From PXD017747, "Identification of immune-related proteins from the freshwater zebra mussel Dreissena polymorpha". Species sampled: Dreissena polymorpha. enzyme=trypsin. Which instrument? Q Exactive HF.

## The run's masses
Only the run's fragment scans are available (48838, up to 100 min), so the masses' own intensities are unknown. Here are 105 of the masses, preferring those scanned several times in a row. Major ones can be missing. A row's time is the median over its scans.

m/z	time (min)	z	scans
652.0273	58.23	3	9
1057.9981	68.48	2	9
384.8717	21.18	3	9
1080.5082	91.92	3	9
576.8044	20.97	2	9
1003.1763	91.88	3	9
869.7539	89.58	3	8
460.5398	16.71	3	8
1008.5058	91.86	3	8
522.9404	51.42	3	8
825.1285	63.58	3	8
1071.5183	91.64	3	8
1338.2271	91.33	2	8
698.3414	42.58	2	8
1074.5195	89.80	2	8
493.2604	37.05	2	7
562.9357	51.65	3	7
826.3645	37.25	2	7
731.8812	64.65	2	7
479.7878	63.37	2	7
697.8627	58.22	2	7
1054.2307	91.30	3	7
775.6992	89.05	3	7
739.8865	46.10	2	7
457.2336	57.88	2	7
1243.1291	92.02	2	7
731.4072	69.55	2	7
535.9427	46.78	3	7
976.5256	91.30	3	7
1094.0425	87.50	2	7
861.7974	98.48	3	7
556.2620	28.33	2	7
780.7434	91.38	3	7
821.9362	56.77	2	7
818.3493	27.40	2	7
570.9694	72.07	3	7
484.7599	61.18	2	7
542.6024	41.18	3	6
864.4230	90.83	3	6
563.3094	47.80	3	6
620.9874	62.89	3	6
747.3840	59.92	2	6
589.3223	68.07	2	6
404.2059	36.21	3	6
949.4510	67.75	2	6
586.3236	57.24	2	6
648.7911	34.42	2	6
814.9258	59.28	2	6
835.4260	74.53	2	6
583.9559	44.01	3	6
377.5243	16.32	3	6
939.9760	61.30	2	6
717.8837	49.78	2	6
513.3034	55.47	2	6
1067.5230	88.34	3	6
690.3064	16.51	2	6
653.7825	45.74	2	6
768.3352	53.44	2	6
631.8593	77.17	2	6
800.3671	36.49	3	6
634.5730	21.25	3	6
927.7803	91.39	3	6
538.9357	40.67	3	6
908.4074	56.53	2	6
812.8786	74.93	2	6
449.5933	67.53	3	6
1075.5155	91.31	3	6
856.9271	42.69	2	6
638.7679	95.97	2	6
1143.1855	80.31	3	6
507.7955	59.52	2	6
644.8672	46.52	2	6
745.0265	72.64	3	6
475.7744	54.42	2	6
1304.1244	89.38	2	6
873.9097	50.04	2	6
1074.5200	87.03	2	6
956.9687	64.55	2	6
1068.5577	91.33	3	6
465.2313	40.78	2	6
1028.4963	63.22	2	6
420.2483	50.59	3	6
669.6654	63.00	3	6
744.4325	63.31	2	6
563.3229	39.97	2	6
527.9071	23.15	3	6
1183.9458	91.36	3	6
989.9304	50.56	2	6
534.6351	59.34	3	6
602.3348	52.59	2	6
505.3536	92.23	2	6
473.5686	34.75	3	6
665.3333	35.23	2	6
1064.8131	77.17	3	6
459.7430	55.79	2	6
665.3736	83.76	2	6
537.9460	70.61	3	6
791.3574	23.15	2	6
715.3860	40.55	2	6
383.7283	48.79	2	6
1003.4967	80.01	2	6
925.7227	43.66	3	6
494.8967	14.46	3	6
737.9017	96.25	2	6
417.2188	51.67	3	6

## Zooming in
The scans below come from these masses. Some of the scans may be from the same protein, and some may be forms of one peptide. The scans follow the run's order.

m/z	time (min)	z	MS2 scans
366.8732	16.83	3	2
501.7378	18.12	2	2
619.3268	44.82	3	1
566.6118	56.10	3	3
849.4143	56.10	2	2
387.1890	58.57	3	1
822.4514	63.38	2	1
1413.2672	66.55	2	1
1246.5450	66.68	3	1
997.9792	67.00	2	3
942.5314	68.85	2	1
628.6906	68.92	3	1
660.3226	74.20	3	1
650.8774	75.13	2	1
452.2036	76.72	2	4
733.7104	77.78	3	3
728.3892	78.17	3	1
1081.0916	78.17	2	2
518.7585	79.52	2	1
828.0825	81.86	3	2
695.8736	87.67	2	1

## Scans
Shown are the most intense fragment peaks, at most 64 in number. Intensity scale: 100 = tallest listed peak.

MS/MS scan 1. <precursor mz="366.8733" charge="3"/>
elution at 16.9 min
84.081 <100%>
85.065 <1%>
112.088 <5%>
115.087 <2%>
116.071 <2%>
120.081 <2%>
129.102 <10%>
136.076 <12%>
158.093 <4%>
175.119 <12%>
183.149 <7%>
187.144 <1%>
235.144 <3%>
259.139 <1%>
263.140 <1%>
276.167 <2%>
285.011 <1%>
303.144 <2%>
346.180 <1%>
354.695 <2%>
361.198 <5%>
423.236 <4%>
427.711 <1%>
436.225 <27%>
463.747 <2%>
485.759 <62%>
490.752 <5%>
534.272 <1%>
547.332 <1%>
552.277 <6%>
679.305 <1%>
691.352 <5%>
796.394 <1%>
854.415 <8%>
Candidate: KVYREFTR
Confidence: 99%
Explained peaks: K-NH3 immonium (84.081); y7++ (485.759); y6++ (436.225); Y immonium (136.076); y1 (175.119); y6-NH3 (854.415); y4 (552.277); p-NH3+++ (361.198); y5-NH3 (691.352); R-NH3 immonium (112.088); y3 (423.236); y1-NH3 (158.093); VY-CO internal (235.144); y2 (276.167); y5++ (354.695); F immonium (120.081); y2-NH3 (259.139); b4 (547.332); y5-NH3++ (346.180); y6-NH3++ (427.711); y4-H2O (534.272); VY internal (263.140)

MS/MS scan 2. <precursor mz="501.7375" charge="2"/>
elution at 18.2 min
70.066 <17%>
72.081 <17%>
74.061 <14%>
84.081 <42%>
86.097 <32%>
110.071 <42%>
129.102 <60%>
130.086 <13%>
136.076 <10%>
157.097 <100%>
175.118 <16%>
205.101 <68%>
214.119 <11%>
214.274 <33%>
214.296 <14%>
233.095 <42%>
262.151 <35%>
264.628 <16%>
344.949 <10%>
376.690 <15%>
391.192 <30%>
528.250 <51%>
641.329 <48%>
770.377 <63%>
Candidate: TMELHESR
Confidence: 99%
Explained peaks: a2 (205.101); y6 (770.377); y4 (528.250); y5 (641.329); H immonium (110.071); b2 (233.095); y2 (262.151); L/I immonium (86.097); y3 (391.192); y4++ (264.628); y1 (175.118); y6-H2O++ (376.690); a1 (74.061)

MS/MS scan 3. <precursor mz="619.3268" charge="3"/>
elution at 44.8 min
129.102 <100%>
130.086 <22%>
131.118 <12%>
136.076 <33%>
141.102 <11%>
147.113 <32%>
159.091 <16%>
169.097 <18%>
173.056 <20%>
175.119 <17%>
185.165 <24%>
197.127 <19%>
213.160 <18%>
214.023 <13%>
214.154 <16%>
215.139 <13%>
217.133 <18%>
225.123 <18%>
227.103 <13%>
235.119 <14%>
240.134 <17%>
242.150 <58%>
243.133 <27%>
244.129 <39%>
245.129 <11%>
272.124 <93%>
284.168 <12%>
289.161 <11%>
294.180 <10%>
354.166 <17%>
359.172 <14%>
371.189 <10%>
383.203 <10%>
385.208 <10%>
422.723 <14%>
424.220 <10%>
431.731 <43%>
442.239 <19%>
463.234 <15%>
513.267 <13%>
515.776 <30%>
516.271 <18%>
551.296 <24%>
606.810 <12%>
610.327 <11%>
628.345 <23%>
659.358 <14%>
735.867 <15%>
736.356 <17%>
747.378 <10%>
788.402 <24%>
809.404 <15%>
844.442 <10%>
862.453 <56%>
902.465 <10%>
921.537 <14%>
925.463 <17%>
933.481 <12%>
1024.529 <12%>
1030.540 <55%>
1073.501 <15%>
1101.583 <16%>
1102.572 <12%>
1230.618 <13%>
Candidate: DGVLQIEAPAPHSVSAHK
Confidence: 99%
Explained peaks: y1-H2O (129.102); b3 (272.124); LQ internal (242.150); y8 (862.453); y10 (1030.540); y8++ (431.731); a3 (244.129); y1 (147.113); y10++ (515.776); IE internal (243.133); y11++ (551.296); VL-CO internal (185.165); y6 (628.345); y1-NH3 (130.086); b2 (173.056); y4 (442.239); IE-H2O internal (225.123); VL internal (213.160); AP internal (169.097); APA internal (240.134); LQ-CO internal (214.154); y11 (1101.583); b8-NH3 (809.404); y8-H2O++ (422.723); PH internal (235.119); b5 (513.267); IE-CO internal (215.139); y12 (1230.618); y12-H2O++ (606.810); y2 (284.168); y9 (933.481); y6-H2O (610.327); AP-CO internal (141.102); y7++ (383.203); y8-H2O (844.442); b4 (385.208); y7-H2O (747.378); QIE internal (371.189)

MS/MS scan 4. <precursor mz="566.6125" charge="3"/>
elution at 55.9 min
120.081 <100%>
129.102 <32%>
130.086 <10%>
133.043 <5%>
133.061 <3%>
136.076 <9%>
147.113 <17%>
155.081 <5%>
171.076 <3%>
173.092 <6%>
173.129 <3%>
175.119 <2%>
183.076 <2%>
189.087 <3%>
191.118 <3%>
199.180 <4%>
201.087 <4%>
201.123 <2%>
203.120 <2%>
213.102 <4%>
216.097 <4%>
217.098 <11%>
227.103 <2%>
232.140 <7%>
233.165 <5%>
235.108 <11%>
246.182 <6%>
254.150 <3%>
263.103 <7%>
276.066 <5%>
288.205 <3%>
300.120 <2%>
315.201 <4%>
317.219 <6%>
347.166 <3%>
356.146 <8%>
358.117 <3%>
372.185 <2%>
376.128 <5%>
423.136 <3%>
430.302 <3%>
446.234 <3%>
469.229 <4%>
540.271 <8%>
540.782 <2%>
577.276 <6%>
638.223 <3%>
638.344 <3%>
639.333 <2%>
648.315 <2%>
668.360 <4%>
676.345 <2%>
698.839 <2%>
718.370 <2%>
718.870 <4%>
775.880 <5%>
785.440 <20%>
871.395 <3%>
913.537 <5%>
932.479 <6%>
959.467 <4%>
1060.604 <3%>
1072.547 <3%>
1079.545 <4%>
Candidate: FDC[Carbamidomethyl]SQFKPEEIAVK
Confidence: 99%
Explained peaks: F immonium (120.081); y1-H2O (129.102); y7 (785.440); y1 (147.113); a2 (235.108); y1-NH3 (130.086); PEE internal (356.146); b2 (263.103); y2 (246.182); y3 (317.219); DC[Carbamidomethyl] internal (276.066); C(cam) immonium (133.043); y8 (913.537); C[Carbamidomethyl]SQ internal (376.128); y13++ (775.880); SQ internal (216.097); PEEI internal (469.229); y9 (1060.604); y4 (430.302); C[Carbamidomethyl]SQ-H2O internal (358.117); b5 (638.223); y11++ (638.344); b3 (423.136); PE internal (227.103); y12++ (718.370); PEEIAV internal (639.333)

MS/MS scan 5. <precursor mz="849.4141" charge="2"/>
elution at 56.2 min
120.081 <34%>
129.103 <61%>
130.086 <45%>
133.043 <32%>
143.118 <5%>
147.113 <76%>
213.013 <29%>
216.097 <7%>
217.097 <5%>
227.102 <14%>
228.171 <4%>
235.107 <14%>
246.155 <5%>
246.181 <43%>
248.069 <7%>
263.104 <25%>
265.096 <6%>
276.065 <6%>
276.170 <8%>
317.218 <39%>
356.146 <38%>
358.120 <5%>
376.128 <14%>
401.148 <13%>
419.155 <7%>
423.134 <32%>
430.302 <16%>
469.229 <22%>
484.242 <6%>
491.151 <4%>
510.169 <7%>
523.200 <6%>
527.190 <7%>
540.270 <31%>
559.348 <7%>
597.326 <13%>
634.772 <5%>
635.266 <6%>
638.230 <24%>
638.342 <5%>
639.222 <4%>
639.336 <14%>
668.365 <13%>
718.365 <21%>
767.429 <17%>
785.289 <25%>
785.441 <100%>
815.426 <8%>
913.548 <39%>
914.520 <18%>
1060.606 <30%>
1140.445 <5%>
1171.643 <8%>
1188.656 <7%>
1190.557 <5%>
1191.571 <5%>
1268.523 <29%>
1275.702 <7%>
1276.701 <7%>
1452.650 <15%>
The same neutral mass as scan 4, in a different charge state and at about the same time. The peaks in common include scan 4's y2, y3, y4, y7, y8, y9, y11++ and y12++.
Candidate: FDC[Carbamidomethyl]SQFKPEEIAVK
Confidence: 99%
Explained peaks: y7 (785.441); y1 (147.113); y1-H2O (129.103); y1-NH3 (130.086); y2 (246.181); y8 (913.548); y3 (317.218); PEE internal (356.146); F immonium (120.081); b3 (423.134); C(cam) immonium (133.043); PEEIA internal (540.270); y9 (1060.606); b10 (1268.523); b6 (785.289); b2 (263.104); b5 (638.230); PEEI internal (469.229); y12++ (718.365); y7-H2O (767.429); y4 (430.302); b12 (1452.650); PEEIAV internal (639.336); C[Carbamidomethyl]SQ internal (376.128); PE internal (227.102); a2 (235.107); y10-NH3 (1171.643); FK internal (276.170); SQ internal (216.097); y11 M+1 (1276.701); y10 (1188.656); b4 (510.169); y11 (1275.702); y5 (559.348); C[Carbamidomethyl]S internal (248.069); C[Carbamidomethyl]SQF internal (523.200); KPEE internal (484.242); DC[Carbamidomethyl] internal (276.065); b10++ (634.772); C[Carbamidomethyl]SQ-H2O internal (358.120); y11++ (638.342); y2-H2O (228.171)

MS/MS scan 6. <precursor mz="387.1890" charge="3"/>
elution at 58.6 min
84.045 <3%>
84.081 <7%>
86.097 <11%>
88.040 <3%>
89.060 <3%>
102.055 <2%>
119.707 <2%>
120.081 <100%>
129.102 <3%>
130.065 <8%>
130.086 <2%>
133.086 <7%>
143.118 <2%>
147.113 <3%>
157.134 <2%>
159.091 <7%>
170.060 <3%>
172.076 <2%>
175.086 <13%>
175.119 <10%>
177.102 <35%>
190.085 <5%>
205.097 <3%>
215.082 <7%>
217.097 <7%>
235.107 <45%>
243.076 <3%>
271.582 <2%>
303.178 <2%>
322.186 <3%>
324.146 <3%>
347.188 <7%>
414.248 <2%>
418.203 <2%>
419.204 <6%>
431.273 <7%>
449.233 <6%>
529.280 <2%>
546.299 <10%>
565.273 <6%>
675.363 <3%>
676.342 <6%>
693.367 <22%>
Candidate: DFGFFDRQK
Confidence: 99%
Explained peaks: F immonium (120.081); a2 (235.107); FG-CO internal (177.102); y5 (693.367); y4 (546.299); y5++ (347.188); K-NH3 immonium (84.081); y3 (431.273); y7++ (449.233); FDR internal (419.204); y5-NH3 (676.342); y1 (147.113); y1-H2O (129.102); FG internal (205.097); a1 (88.040); Q-NH3 immonium (84.045); y5-H2O (675.363); y1-NH3 (130.086); y3-NH3 (414.248)

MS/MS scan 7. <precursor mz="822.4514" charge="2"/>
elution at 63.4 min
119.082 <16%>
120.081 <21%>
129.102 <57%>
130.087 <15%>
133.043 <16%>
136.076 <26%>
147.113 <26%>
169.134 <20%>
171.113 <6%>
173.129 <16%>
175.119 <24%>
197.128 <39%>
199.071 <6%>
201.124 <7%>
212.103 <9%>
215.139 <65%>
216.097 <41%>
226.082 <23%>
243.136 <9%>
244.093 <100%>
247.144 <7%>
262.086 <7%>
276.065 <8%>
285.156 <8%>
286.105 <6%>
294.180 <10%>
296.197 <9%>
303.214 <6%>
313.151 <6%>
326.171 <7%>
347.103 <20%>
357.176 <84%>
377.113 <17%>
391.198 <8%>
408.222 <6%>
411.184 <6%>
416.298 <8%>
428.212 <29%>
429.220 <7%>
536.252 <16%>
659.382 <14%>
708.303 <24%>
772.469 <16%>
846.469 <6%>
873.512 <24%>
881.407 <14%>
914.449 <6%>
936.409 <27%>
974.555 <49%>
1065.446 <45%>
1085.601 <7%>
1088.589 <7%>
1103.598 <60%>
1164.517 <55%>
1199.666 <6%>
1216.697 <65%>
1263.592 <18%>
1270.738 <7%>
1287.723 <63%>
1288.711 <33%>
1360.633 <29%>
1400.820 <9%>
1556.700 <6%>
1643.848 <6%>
Candidate: NELALETTLNEIRK
Confidence: 99%
Explained peaks: b2 (244.093); b3 (357.176); TL internal (215.139); y10 (1216.697); y11 (1287.723); y9 (1103.598); y1-H2O (129.102); y8 (974.555); a2 (216.097); TL-H2O internal (197.128); b4 (428.212); y1 (147.113); y7 (873.512); b2-H2O (226.082); y6 (772.469); y1-NH3 (130.087); y5 (659.382); y12 (1400.820); EL internal (243.136); y3 (416.298); y9-H2O (1085.601); b4-NH3 (411.184); y2 (303.214); y10-NH3 (1199.666)
Another precursor seems to contribute: VANPVVELDGDEMTR (2+, m/z 822.90): b2 (171.113); y1 (175.119); b3 (285.156); y4 (536.252); y8 (936.409); y9 (1065.446); y10 (1164.517); y11 (1263.592); y12 (1360.633)

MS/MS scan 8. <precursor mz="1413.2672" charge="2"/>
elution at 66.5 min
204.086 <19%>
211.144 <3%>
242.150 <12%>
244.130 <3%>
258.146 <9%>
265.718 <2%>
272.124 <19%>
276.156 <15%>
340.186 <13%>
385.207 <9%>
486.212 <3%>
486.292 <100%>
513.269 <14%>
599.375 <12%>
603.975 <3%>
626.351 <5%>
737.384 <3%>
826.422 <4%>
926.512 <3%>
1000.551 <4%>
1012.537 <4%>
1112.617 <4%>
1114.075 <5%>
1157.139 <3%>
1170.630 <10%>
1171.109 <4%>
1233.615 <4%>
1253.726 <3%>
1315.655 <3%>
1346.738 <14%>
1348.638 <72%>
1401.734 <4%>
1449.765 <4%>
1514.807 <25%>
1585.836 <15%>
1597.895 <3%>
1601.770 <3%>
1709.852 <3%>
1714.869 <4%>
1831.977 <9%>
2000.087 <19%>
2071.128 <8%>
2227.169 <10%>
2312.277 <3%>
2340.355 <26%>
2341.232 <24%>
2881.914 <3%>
Relative to scan 3, the neutral mass is about 969.56 Da heavier. The peaks in common include scan 3's b3, b4 and b5. Moved by the same mass, divided by the ion's charge: that scan's y2 to 1253.726 (y10 here), y6 to 1597.895 (y14 here), y8 to 1831.977 (y16 here), y10 to 2000.087 (y18 here), y10++ to 1000.551 (y18++ here).
Candidate: DGVLQIEAPAPHSVSAHKEFLIPIEK
Confidence: 99%
Explained peaks: y4 (486.292); y18 (2000.087); b3 (272.124); y2 (276.156); y25-H2O++ (1346.738); b5 (513.269); PIE internal (340.186); y5 (599.375); LQ internal (242.150); b21 (2227.169); b22++ (1170.630); b4 (385.207); y2-H2O (258.146); y16 (1831.977); y19 (2071.128); b6 (626.351); b21++ (1114.075); y18++ (1000.551); b8 (826.422); y21++ (1157.139); y10 (1253.726); y14 (1597.895); b7-H2O (737.384); IP internal (211.144); b17 (1709.852); b13 (1315.655); a3 (244.130)

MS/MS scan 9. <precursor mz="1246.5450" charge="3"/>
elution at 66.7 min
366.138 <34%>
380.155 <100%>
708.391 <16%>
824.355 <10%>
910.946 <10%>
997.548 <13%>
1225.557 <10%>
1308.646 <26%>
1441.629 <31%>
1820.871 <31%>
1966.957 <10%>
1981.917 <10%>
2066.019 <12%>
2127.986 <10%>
Candidate: not identified

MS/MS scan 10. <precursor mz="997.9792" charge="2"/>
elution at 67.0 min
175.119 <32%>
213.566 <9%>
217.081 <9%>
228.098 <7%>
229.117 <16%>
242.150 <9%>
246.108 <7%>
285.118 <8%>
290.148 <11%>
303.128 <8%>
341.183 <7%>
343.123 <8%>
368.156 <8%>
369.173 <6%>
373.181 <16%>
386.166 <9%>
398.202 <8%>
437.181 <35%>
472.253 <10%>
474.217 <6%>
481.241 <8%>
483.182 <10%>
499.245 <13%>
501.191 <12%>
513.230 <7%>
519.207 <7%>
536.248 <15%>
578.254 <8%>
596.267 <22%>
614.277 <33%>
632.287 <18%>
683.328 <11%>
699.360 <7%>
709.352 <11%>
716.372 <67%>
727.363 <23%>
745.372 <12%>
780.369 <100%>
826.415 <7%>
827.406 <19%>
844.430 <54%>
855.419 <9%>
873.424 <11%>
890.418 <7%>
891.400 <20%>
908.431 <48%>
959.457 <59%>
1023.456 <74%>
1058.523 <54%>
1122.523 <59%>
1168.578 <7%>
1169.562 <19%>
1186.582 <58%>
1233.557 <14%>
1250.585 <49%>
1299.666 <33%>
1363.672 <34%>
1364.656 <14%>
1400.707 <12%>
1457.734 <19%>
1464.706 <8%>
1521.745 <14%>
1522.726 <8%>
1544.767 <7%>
Candidate: LDTGSGTLQVDQPFVM[Oxidation]DR
Confidence: 99%
Explained peaks: y6 (780.369); y8 (1023.456); y6-CH4SO (716.372); y8-CH4SO (959.457); y9 (1122.523); y10-CH4SO (1186.582); y7-CH4SO (844.430); y9-CH4SO (1058.523); y10 (1250.585); y7 (908.431); y3 (437.181); y11 (1363.672); b7-H2O (614.277); y11-CH4SO (1299.666); y1 (175.119); b8-H2O (727.363); y7-NH3 (891.400); y13-CH4SO (1457.734); b7 (632.287); b2 (229.117); y3-CH4SO (373.181); y4 (536.248); y13 (1521.745); y10-NH3 (1233.557); y12-CH4SO (1400.707); b8 (745.372); y2 (290.148); y5 (683.328); b9 (873.424); y4-CH4SO (472.253); DT internal (217.081); LQ internal (242.150); b9-H2O (855.419); TGSG internal (303.128); y12 (1464.706); b6-H2O (513.230); TGS-H2O internal (228.098); TGS internal (246.108); y7-H2O (890.418); y14-CH4SO (1544.767); b5 (474.217); b4-H2O (369.173)

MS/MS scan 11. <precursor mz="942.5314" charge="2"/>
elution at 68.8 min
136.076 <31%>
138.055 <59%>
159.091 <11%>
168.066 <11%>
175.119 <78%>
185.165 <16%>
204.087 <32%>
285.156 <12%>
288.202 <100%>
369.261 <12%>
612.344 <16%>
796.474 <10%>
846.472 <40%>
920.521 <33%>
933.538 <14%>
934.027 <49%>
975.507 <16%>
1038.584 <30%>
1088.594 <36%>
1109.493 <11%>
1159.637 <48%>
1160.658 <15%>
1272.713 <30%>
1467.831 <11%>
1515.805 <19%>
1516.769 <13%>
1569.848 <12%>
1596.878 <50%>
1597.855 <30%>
Candidate: VLRNELALETTLNEIR
Confidence: 99%
Explained peaks: y2 (288.202); y1 (175.119); b14 (1596.878); p-NH3++ (934.027); y10 (1159.637); y7 (846.472); y9 (1088.594); y11 (1272.713); b9 (1038.584); y13 (1515.805); b5 (612.344); y8 (975.507); a2 (185.165); p-H2O++ (933.538); b3 (369.261); b13 (1467.831); b7 (796.474)

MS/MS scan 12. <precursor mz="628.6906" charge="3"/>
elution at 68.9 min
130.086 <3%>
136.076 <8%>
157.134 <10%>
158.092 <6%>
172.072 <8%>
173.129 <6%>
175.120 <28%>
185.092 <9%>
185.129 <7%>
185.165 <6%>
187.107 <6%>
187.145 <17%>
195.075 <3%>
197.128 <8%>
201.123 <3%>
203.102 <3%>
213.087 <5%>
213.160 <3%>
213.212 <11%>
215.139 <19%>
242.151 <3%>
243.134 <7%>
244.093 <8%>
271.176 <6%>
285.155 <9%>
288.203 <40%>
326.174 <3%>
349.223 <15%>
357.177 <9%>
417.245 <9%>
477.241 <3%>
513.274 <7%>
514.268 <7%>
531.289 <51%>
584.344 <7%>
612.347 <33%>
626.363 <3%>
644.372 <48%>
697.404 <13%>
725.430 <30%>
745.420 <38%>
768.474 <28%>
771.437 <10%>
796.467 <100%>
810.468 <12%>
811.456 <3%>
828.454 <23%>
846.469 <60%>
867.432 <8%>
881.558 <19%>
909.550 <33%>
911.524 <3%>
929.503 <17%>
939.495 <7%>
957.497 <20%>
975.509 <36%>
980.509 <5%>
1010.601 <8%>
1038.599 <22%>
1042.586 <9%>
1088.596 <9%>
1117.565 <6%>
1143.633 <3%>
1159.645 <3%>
The same neutral mass as scan 11, in a different charge state and at about the same time. The peaks in common include that scan's b5, b7, b9, y1, y2, y7, y8 and y9.
Candidate: VLRNELALETTLNEIR
Confidence: 99%
Explained peaks: b7 (796.467); y7 (846.469); y4 (531.289); y5 (644.372); y2 (288.203); y6 (745.420); y8 (975.509); b8 (909.550); b5 (612.347); b6 (725.430); a7 (768.474); y1 (175.120); y7-H2O (828.454); b9 (1038.599); y8-H2O (957.497); a8 (881.558); LA-CO internal (157.134); TT-H2O internal (185.092); y3 (417.245); NEL internal (357.177); y9 (1088.596); NE internal (244.093); a9 (1010.601); LA internal (185.129); EL internal (243.134); y4-H2O (513.274); y1-NH3 (158.092); a2 (185.165); y2-NH3 (271.176); y5-H2O (626.363); TT internal (203.102); b2 (213.160)
Another precursor seems to contribute: ITLTGPESIIGR (2+, m/z 628.86): b2 (215.139); y7 (771.437); y9 (929.503); y10 (1042.586); y11 (1143.633)

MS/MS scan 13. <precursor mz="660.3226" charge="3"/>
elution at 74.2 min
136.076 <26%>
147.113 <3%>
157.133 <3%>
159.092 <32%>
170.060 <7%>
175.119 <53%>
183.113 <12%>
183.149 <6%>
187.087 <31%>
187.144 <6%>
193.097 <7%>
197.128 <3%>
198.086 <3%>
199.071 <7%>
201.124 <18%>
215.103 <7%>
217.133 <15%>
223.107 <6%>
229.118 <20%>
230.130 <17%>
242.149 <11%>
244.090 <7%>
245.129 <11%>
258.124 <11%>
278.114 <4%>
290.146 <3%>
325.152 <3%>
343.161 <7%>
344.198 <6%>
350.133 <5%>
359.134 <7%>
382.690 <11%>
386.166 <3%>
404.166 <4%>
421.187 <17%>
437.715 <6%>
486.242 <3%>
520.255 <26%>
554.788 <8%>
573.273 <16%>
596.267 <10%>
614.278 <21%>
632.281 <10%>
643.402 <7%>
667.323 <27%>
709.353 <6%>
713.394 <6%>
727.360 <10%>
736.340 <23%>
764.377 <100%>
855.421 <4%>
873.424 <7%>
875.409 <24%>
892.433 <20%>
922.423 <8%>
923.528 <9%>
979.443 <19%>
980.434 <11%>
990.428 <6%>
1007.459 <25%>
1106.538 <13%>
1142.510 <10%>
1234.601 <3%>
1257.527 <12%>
Relative to scan 10, this peptide measures about 16.00 Da lighter. The peaks in common include that scan's b2, b7, b9, y1 and y2. Moved by the same mass: that scan's y3 to 421.187, y4 to 520.255, y5 to 667.323, y6 to 764.377, y7 to 892.433.
Candidate: LDTGSGTLQVDQPFVMDR
Confidence: 99%
Explained peaks: y6 (764.377); y1 (175.119); y5 (667.323); y4 (520.255); y8 (1007.459); y7-NH3 (875.409); b7-H2O (614.278); y7 (892.433); b2 (229.118); a2 (201.124); y3 (421.187); PF-CO internal (217.133); y9 (1106.538); PF internal (245.129); y6++ (382.690); LQ internal (242.149); b7 (632.281); b8-H2O (727.360); QVD internal (343.161); VD internal (215.103); b9 (873.424); y7-H2O++ (437.715); PFV internal (344.198); y8-NH3 (990.428); b9-H2O (855.421); y3-NH3 (404.166); y10 (1234.601); y2 (290.146)
Another precursor seems to contribute: AWGYGWDYGWYSSSHR (3+, m/z 659.95): b2 (258.124); y4 (486.242); y5 (573.273); y6 (736.340); y7 (922.423); y8 (979.443); y10 (1257.527)

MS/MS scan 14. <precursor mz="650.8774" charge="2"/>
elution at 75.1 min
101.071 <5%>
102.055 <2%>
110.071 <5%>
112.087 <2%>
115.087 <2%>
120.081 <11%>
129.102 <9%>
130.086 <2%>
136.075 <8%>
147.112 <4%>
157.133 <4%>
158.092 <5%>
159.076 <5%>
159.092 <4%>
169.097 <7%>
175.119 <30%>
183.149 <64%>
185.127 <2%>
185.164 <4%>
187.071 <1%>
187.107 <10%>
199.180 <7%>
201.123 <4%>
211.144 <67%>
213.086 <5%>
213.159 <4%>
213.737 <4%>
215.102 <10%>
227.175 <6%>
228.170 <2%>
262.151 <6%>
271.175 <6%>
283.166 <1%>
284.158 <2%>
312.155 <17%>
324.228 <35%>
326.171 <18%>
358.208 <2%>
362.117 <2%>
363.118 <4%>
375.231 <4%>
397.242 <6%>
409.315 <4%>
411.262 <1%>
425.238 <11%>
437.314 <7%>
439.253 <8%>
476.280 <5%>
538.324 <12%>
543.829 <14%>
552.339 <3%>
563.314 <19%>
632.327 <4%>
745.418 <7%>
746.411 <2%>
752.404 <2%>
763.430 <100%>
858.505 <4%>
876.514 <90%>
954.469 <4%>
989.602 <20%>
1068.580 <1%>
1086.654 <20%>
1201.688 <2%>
Candidate: VDPLLLSSTLSR
Confidence: 99%
Explained peaks: y7 (763.430); y8 (876.514); PL internal (211.144); PL-CO internal (183.149); PLL internal (324.228); y1 (175.119); y10 (1086.654); y9 (989.602); y5 (563.314); DPL internal (326.171); b3 (312.155); y10++ (543.829); b5 (538.324); b4 (425.238); a2 (187.107); b2 (215.102); DPLL internal (439.253); y7-H2O (745.418); PLLL internal (437.314); LL-CO internal (199.180); LL internal (227.175); y2 (262.151); a4 (397.242); y1-NH3 (158.092); y4 (476.280); DP internal (213.086); y3 (375.231); LS internal (201.123); y8-H2O (858.505); R-NH3 immonium (112.087); y3-NH3 (358.208); y11 (1201.688); a3 (284.158)

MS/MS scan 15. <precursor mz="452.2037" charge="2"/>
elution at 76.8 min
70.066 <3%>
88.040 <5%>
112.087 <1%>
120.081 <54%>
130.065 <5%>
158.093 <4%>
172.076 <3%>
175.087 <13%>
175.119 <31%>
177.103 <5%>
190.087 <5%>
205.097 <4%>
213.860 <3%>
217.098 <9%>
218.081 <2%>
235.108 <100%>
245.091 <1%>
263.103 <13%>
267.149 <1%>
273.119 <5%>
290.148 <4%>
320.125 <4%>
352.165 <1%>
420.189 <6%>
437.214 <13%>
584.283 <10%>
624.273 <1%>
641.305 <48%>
Compared with scan 6, the neutral mass is about 256.15 Da lighter. Shifted by that mass: that scan's y3 to 175.119 (y1 here), y4 to 290.148 (y2 here), y5 to 437.214 (y3 here).
Candidate: DFGFFDR
Confidence: 98%
Explained peaks: a2 (235.108); F immonium (120.081); y5 (641.305); y1 (175.119); y3 (437.214); b2 (263.103); y4 (584.283); y3-NH3 (420.189); y2-NH3 (273.119); FG-CO internal (177.103); a1 (88.040); y1-NH3 (158.093); FG internal (205.097); b3 (320.125); y2 (290.148); y5-NH3 (624.273); FGF internal (352.165); R-NH3 immonium (112.087); b2-H2O (245.091)

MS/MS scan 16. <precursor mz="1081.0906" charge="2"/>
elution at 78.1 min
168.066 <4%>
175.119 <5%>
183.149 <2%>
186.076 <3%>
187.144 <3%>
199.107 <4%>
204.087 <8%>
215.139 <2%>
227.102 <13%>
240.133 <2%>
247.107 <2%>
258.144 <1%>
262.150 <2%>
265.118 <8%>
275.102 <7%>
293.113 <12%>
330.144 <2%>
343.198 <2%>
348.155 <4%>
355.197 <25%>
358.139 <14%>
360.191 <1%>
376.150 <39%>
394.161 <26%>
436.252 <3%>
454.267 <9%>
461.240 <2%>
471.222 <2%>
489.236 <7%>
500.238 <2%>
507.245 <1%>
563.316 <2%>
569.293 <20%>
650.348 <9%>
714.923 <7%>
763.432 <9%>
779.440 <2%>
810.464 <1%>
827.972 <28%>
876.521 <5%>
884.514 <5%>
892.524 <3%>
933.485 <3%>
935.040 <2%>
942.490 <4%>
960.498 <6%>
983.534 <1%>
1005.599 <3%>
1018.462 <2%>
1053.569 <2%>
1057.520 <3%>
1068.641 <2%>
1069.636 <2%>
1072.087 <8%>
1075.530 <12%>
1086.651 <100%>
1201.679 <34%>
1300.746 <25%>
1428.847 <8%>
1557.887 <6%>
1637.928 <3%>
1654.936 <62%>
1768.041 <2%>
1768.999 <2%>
Relative to scan 14, the neutral mass is about 860.43 Da heavier. The peaks in common include that scan's y1, y2, y5, y7, y8, y10 and y11. Shifted by that mass: that scan's b2 to 1075.530 (b9 here).
Candidate: EYTLPEKVDPLLLSSTLSR
Confidence: 99%
Explained peaks: y10 (1086.651); y15 (1654.936); b3-H2O (376.150); y11 (1201.679); y15++ (827.972); b3 (394.161); PEK internal (355.197); y12 (1300.746); PEKVD internal (569.293); PE internal (227.102); b2 (293.113); b9 (1075.530); y7 (763.432); y6 (650.348); PEKV internal (454.267); a2 (265.118); y13 (1428.847); p-H2O++ (1072.087); b4-H2O (489.236); y13++ (714.923); b2-H2O (275.102); y14 (1557.887); b8 (960.498); y1 (175.119); y8 (876.521); y16++ (884.514); PE-CO internal (199.107); b8-H2O (942.490); TL-CO internal (187.144); b9-H2O (1057.520); EK-H2O internal (240.133); y10-NH3 (1069.636); y2 (262.150); KVD internal (343.198); y14++ (779.440); y10-H2O (1068.641); y5 (563.316); TL internal (215.139); y17++ (935.040); b4 (507.245); EK internal (258.144)

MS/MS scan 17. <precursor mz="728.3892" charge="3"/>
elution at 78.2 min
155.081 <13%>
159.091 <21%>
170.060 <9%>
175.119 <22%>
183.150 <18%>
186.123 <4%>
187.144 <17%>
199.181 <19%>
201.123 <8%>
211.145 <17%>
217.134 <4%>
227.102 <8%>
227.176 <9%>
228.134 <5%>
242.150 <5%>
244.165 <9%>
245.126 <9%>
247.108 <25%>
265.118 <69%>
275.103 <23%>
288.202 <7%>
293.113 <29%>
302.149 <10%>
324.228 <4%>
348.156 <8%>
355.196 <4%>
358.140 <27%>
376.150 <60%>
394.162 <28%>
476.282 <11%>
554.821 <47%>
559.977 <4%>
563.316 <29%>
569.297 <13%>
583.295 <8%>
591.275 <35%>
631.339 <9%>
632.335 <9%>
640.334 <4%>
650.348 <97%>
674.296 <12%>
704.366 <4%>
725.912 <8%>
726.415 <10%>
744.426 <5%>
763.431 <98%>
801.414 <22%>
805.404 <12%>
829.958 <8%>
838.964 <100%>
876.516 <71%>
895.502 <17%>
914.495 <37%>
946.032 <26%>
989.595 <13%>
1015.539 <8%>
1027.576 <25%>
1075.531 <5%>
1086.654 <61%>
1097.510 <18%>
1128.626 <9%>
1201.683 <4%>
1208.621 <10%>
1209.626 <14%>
Against scan 16, this peptide measures about 21.98 Da heavier. The peaks in common include that scan's b2, b3, y1, y5, y6, y7, y8 and y10. Moved by the same mass, divided by the ion's charge: scan 16's b9 to 1097.510, y13++ to 725.912, y15++ to 838.964, y16++ to 895.502, y17++ to 946.032.
Candidate: EYTLPEKVDPLLLSSTLSR with a sodium ion in place of a proton (+21.982 Da) (unlocalised)
Confidence: 90%
Explained peaks: y15++ (838.964); y7 (763.431); y6 (650.348); y8 (876.516); a2 (265.118); y10 (1086.654); b3-H2O (376.150); PEKVD[Cation:Na] internal (591.275); b2 (293.113); y5 (563.316); b3 (394.162); y17++ (946.032); b2-H2O (275.103); y1 (175.119); LL-CO internal (199.181); LP-CO internal (183.150); b9 (1097.510); y16++ (895.502); LP internal (211.145); y9 (989.595); y4 (476.282); y13++ M+1 (726.415); LL internal (227.176); y6-H2O (632.335); y2-NH3 (245.126); y15-H2O++ (829.958); y13++ (725.912); PE internal (227.102); LS internal (201.123); D[Cation:Na]PL internal (348.156); PLL internal (324.228); PEK internal (355.196)

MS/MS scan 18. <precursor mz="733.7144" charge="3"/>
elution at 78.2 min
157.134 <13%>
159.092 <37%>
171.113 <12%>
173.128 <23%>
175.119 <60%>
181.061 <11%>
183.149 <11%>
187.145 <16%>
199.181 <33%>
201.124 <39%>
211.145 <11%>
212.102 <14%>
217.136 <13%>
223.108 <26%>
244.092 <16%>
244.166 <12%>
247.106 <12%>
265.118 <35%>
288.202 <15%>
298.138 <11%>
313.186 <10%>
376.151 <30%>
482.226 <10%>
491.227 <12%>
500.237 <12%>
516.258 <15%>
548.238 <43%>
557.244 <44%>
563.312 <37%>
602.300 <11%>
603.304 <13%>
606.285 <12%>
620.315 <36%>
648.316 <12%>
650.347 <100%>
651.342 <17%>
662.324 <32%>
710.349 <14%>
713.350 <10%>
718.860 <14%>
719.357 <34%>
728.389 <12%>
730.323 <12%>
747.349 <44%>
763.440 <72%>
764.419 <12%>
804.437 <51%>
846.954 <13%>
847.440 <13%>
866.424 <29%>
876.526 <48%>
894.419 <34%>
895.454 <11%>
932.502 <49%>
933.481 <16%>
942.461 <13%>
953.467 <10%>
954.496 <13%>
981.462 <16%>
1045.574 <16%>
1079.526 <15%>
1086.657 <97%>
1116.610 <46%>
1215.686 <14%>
Candidate: EYTLPEKVDPLLLSSTLSR + a potassium ion in place of a proton (+37.956 Da) (site open)
Confidence: 40%
Explained peaks: y6 (650.347); y10 (1086.657); y7 (763.440); y1 (175.119); y8 (876.526); b9++ (557.244); b9-H2O++ (548.238); LS internal (201.124); y5 (563.312); y11++ (620.315); a2 (265.118); b11++ (662.324); b3-H2O (376.151); LS-CO internal (173.128); b12-NH3++ (710.349); b12++ (718.860); y15++ (846.954); LP-CO internal (183.149); LP internal (211.145)

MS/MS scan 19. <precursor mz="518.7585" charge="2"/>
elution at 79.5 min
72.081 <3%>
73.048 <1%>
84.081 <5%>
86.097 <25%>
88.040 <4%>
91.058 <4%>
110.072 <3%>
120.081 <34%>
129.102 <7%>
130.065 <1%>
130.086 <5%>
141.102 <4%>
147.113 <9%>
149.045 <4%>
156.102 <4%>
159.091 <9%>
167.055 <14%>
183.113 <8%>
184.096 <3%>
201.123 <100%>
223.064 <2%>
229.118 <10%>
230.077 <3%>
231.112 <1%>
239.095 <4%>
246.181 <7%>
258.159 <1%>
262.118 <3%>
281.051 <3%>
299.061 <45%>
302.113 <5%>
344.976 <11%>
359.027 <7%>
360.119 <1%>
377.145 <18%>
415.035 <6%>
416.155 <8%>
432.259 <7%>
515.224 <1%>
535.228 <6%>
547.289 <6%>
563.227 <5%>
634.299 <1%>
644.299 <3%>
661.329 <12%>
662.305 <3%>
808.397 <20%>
Candidate: DLFNDWVK
Confidence: 99%
Explained peaks: a2 (201.123); F immonium (120.081); L/I immonium (86.097); y6 (808.397); FND internal (377.145); y5 (661.329); b2 (229.118); y1 (147.113); W immonium (159.091); NDW internal (416.155); y1-H2O (129.102); y2 (246.181); y3 (432.259); y4 (547.289); FNDW internal (563.227); K-NH3 immonium (84.081); y1-NH3 (130.086); DW internal (302.113); a1 (88.040); FN internal (262.118); ND internal (230.077); V immonium (72.081); y5-NH3 (644.299); NDWV internal (515.224)

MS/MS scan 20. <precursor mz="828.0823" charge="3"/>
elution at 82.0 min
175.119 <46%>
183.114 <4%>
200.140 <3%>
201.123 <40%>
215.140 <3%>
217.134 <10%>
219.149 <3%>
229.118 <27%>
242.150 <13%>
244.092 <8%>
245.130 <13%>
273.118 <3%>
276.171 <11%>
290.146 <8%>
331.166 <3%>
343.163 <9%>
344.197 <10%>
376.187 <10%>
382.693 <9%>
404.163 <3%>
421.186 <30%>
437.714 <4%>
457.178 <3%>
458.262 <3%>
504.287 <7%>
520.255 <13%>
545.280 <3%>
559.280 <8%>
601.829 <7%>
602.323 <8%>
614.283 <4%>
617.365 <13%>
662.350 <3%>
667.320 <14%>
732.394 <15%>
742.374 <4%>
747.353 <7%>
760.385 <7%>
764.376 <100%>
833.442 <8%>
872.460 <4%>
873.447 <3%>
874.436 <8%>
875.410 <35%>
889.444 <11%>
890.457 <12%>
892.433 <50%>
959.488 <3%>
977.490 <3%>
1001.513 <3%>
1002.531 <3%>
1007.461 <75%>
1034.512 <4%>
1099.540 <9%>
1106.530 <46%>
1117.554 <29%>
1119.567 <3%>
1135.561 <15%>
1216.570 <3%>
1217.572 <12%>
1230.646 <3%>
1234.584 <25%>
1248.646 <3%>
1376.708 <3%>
Relative to scan 13, the neutral mass is about 503.28 Da heavier. Shared peaks include that scan's y4, y5, y6, y6++, y7, y8, y9 and y10. Moved by the same mass: that scan's b2 to 732.394 (b6 here), b7 to 1135.561 (b11 here), b9 to 1376.708 (b13 here).
Candidate: DLFKLDTGSGTLQVDQPFVMDR
Confidence: 99%
Explained peaks: y6 (764.376); y8 (1007.461); y7 (892.433); y1 (175.119); y9 (1106.530); a2 (201.123); y7-NH3 (875.410); y3 (421.186); b11-H2O (1117.554); b2 (229.118); y10 (1234.584); b11 (1135.561); b6 (732.394); y5 (667.320); LQ internal (242.150); y4 (520.255); b5 (617.365); PF internal (245.130); y10-NH3 (1217.572); b8 (890.457); FK internal (276.171); PF-CO internal (217.134); b3 (376.187); PFV internal (344.197); y6++ (382.693); QVD internal (343.163); b7 (833.442); y2 (290.146); DQ internal (244.092); b11-H2O++ (559.280); b4 (504.287); y6-NH3 (747.353); b10 (1034.512); y7-H2O++ (437.714); b13 (1376.708); y3-NH3 (404.163); b12 (1248.646); b12-H2O (1230.646); TL internal (215.140); b9 (977.490); y2-NH3 (273.118); KLDT internal (458.262); y10-H2O (1216.570); b9-H2O (959.488)

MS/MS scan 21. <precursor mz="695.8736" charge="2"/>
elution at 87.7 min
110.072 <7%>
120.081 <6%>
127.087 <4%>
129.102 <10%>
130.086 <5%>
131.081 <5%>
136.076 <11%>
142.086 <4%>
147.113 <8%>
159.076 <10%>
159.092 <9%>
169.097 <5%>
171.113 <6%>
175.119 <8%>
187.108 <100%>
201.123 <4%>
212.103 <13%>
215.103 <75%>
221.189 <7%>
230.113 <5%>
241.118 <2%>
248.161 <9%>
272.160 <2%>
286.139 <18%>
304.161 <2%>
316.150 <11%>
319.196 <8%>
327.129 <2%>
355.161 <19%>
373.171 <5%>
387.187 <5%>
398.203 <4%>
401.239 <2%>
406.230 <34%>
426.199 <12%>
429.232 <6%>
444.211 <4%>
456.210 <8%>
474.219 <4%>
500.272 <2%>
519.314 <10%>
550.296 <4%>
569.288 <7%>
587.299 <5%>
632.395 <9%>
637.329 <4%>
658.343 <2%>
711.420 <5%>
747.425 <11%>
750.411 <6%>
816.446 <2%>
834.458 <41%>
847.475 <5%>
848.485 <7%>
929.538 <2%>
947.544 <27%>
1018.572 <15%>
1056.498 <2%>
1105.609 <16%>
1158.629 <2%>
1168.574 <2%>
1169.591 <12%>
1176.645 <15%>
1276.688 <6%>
Candidate: no confident match

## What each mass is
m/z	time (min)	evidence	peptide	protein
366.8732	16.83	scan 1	KVYREFTR	SHSP domain-containing protein (A0A9D4S2L9)
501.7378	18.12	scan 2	TMELHESR	SHSP domain-containing protein (A0A9D4S2L9)
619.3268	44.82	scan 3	DGVLQIEAPAPHSVSAHK	SHSP domain-containing protein (A0A9D4S2L9)
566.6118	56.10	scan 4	FDC[Carbamidomethyl]SQFKPEEIAVK	SHSP domain-containing protein (A0A9D4S2L9)
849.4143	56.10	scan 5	FDC[Carbamidomethyl]SQFKPEEIAVK	SHSP domain-containing protein (A0A9D4S2L9)
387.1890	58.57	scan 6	DFGFFDRQK	SHSP domain-containing protein (A0A9D4S2L9)
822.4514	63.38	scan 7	NELALETTLNEIRK	Uncharacterized protein (A0A9D4FUR4)
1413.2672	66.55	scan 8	DGVLQIEAPAPHSVSAHKEFLIPIEK	SHSP domain-containing protein (A0A9D4S2L9)
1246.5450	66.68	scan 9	unassigned	-
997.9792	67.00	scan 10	LDTGSGTLQVDQPFVM[Oxidation]DR	SHSP domain-containing protein (A0A9D4S2L9)
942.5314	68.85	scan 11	VLRNELALETTLNEIR	Uncharacterized protein (A0A9D4FUR4)
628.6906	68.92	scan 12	VLRNELALETTLNEIR	Uncharacterized protein (A0A9D4FUR4)
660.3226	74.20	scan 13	LDTGSGTLQVDQPFVMDR	SHSP domain-containing protein (A0A9D4S2L9)
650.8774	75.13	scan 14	VDPLLLSSTLSR	SHSP domain-containing protein (A0A9D4S2L9)
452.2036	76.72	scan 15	DFGFFDR	SHSP domain-containing protein (A0A9D4S2L9)
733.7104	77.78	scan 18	EYTLPEKVDPLLLSSTLSR plus a potassium ion in place of a proton (+37.956 Da), site not determined (only a guess)	SHSP domain-containing protein (A0A9D4S2L9), if the peptide is right
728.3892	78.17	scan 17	EYTLPEKVDPLLLSSTLSR with a sodium ion in place of a proton (+21.982 Da); the site is not settled	SHSP domain-containing protein (A0A9D4S2L9)
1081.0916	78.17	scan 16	EYTLPEKVDPLLLSSTLSR	SHSP domain-containing protein (A0A9D4S2L9)
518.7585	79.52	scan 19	DLFNDWVK	SHSP domain-containing protein (A0A9D4S2L9)
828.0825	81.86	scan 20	DLFKLDTGSGTLQVDQPFVMDR	SHSP domain-containing protein (A0A9D4S2L9)
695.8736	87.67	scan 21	unassigned	-

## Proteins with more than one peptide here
- Scans 1, 2, 3, 4, 5, 6, 8, 10, 13, 14, 15, 16, 17, 19 and 20: 12 peptides of SHSP domain-containing protein (DPMN_013538, A0A9D4S2L9). These scans cover residues 12-28, 36-43, 56-77, 87-100 and 120-172 of its 176 residues. Scan 18 may belong here too.
- Scans 7, 11 and 12: 2 peptides of Uncharacterized protein (DPMN_133661, A0A9D4FUR4). These scans cover residues 41-57 of its 123 residues.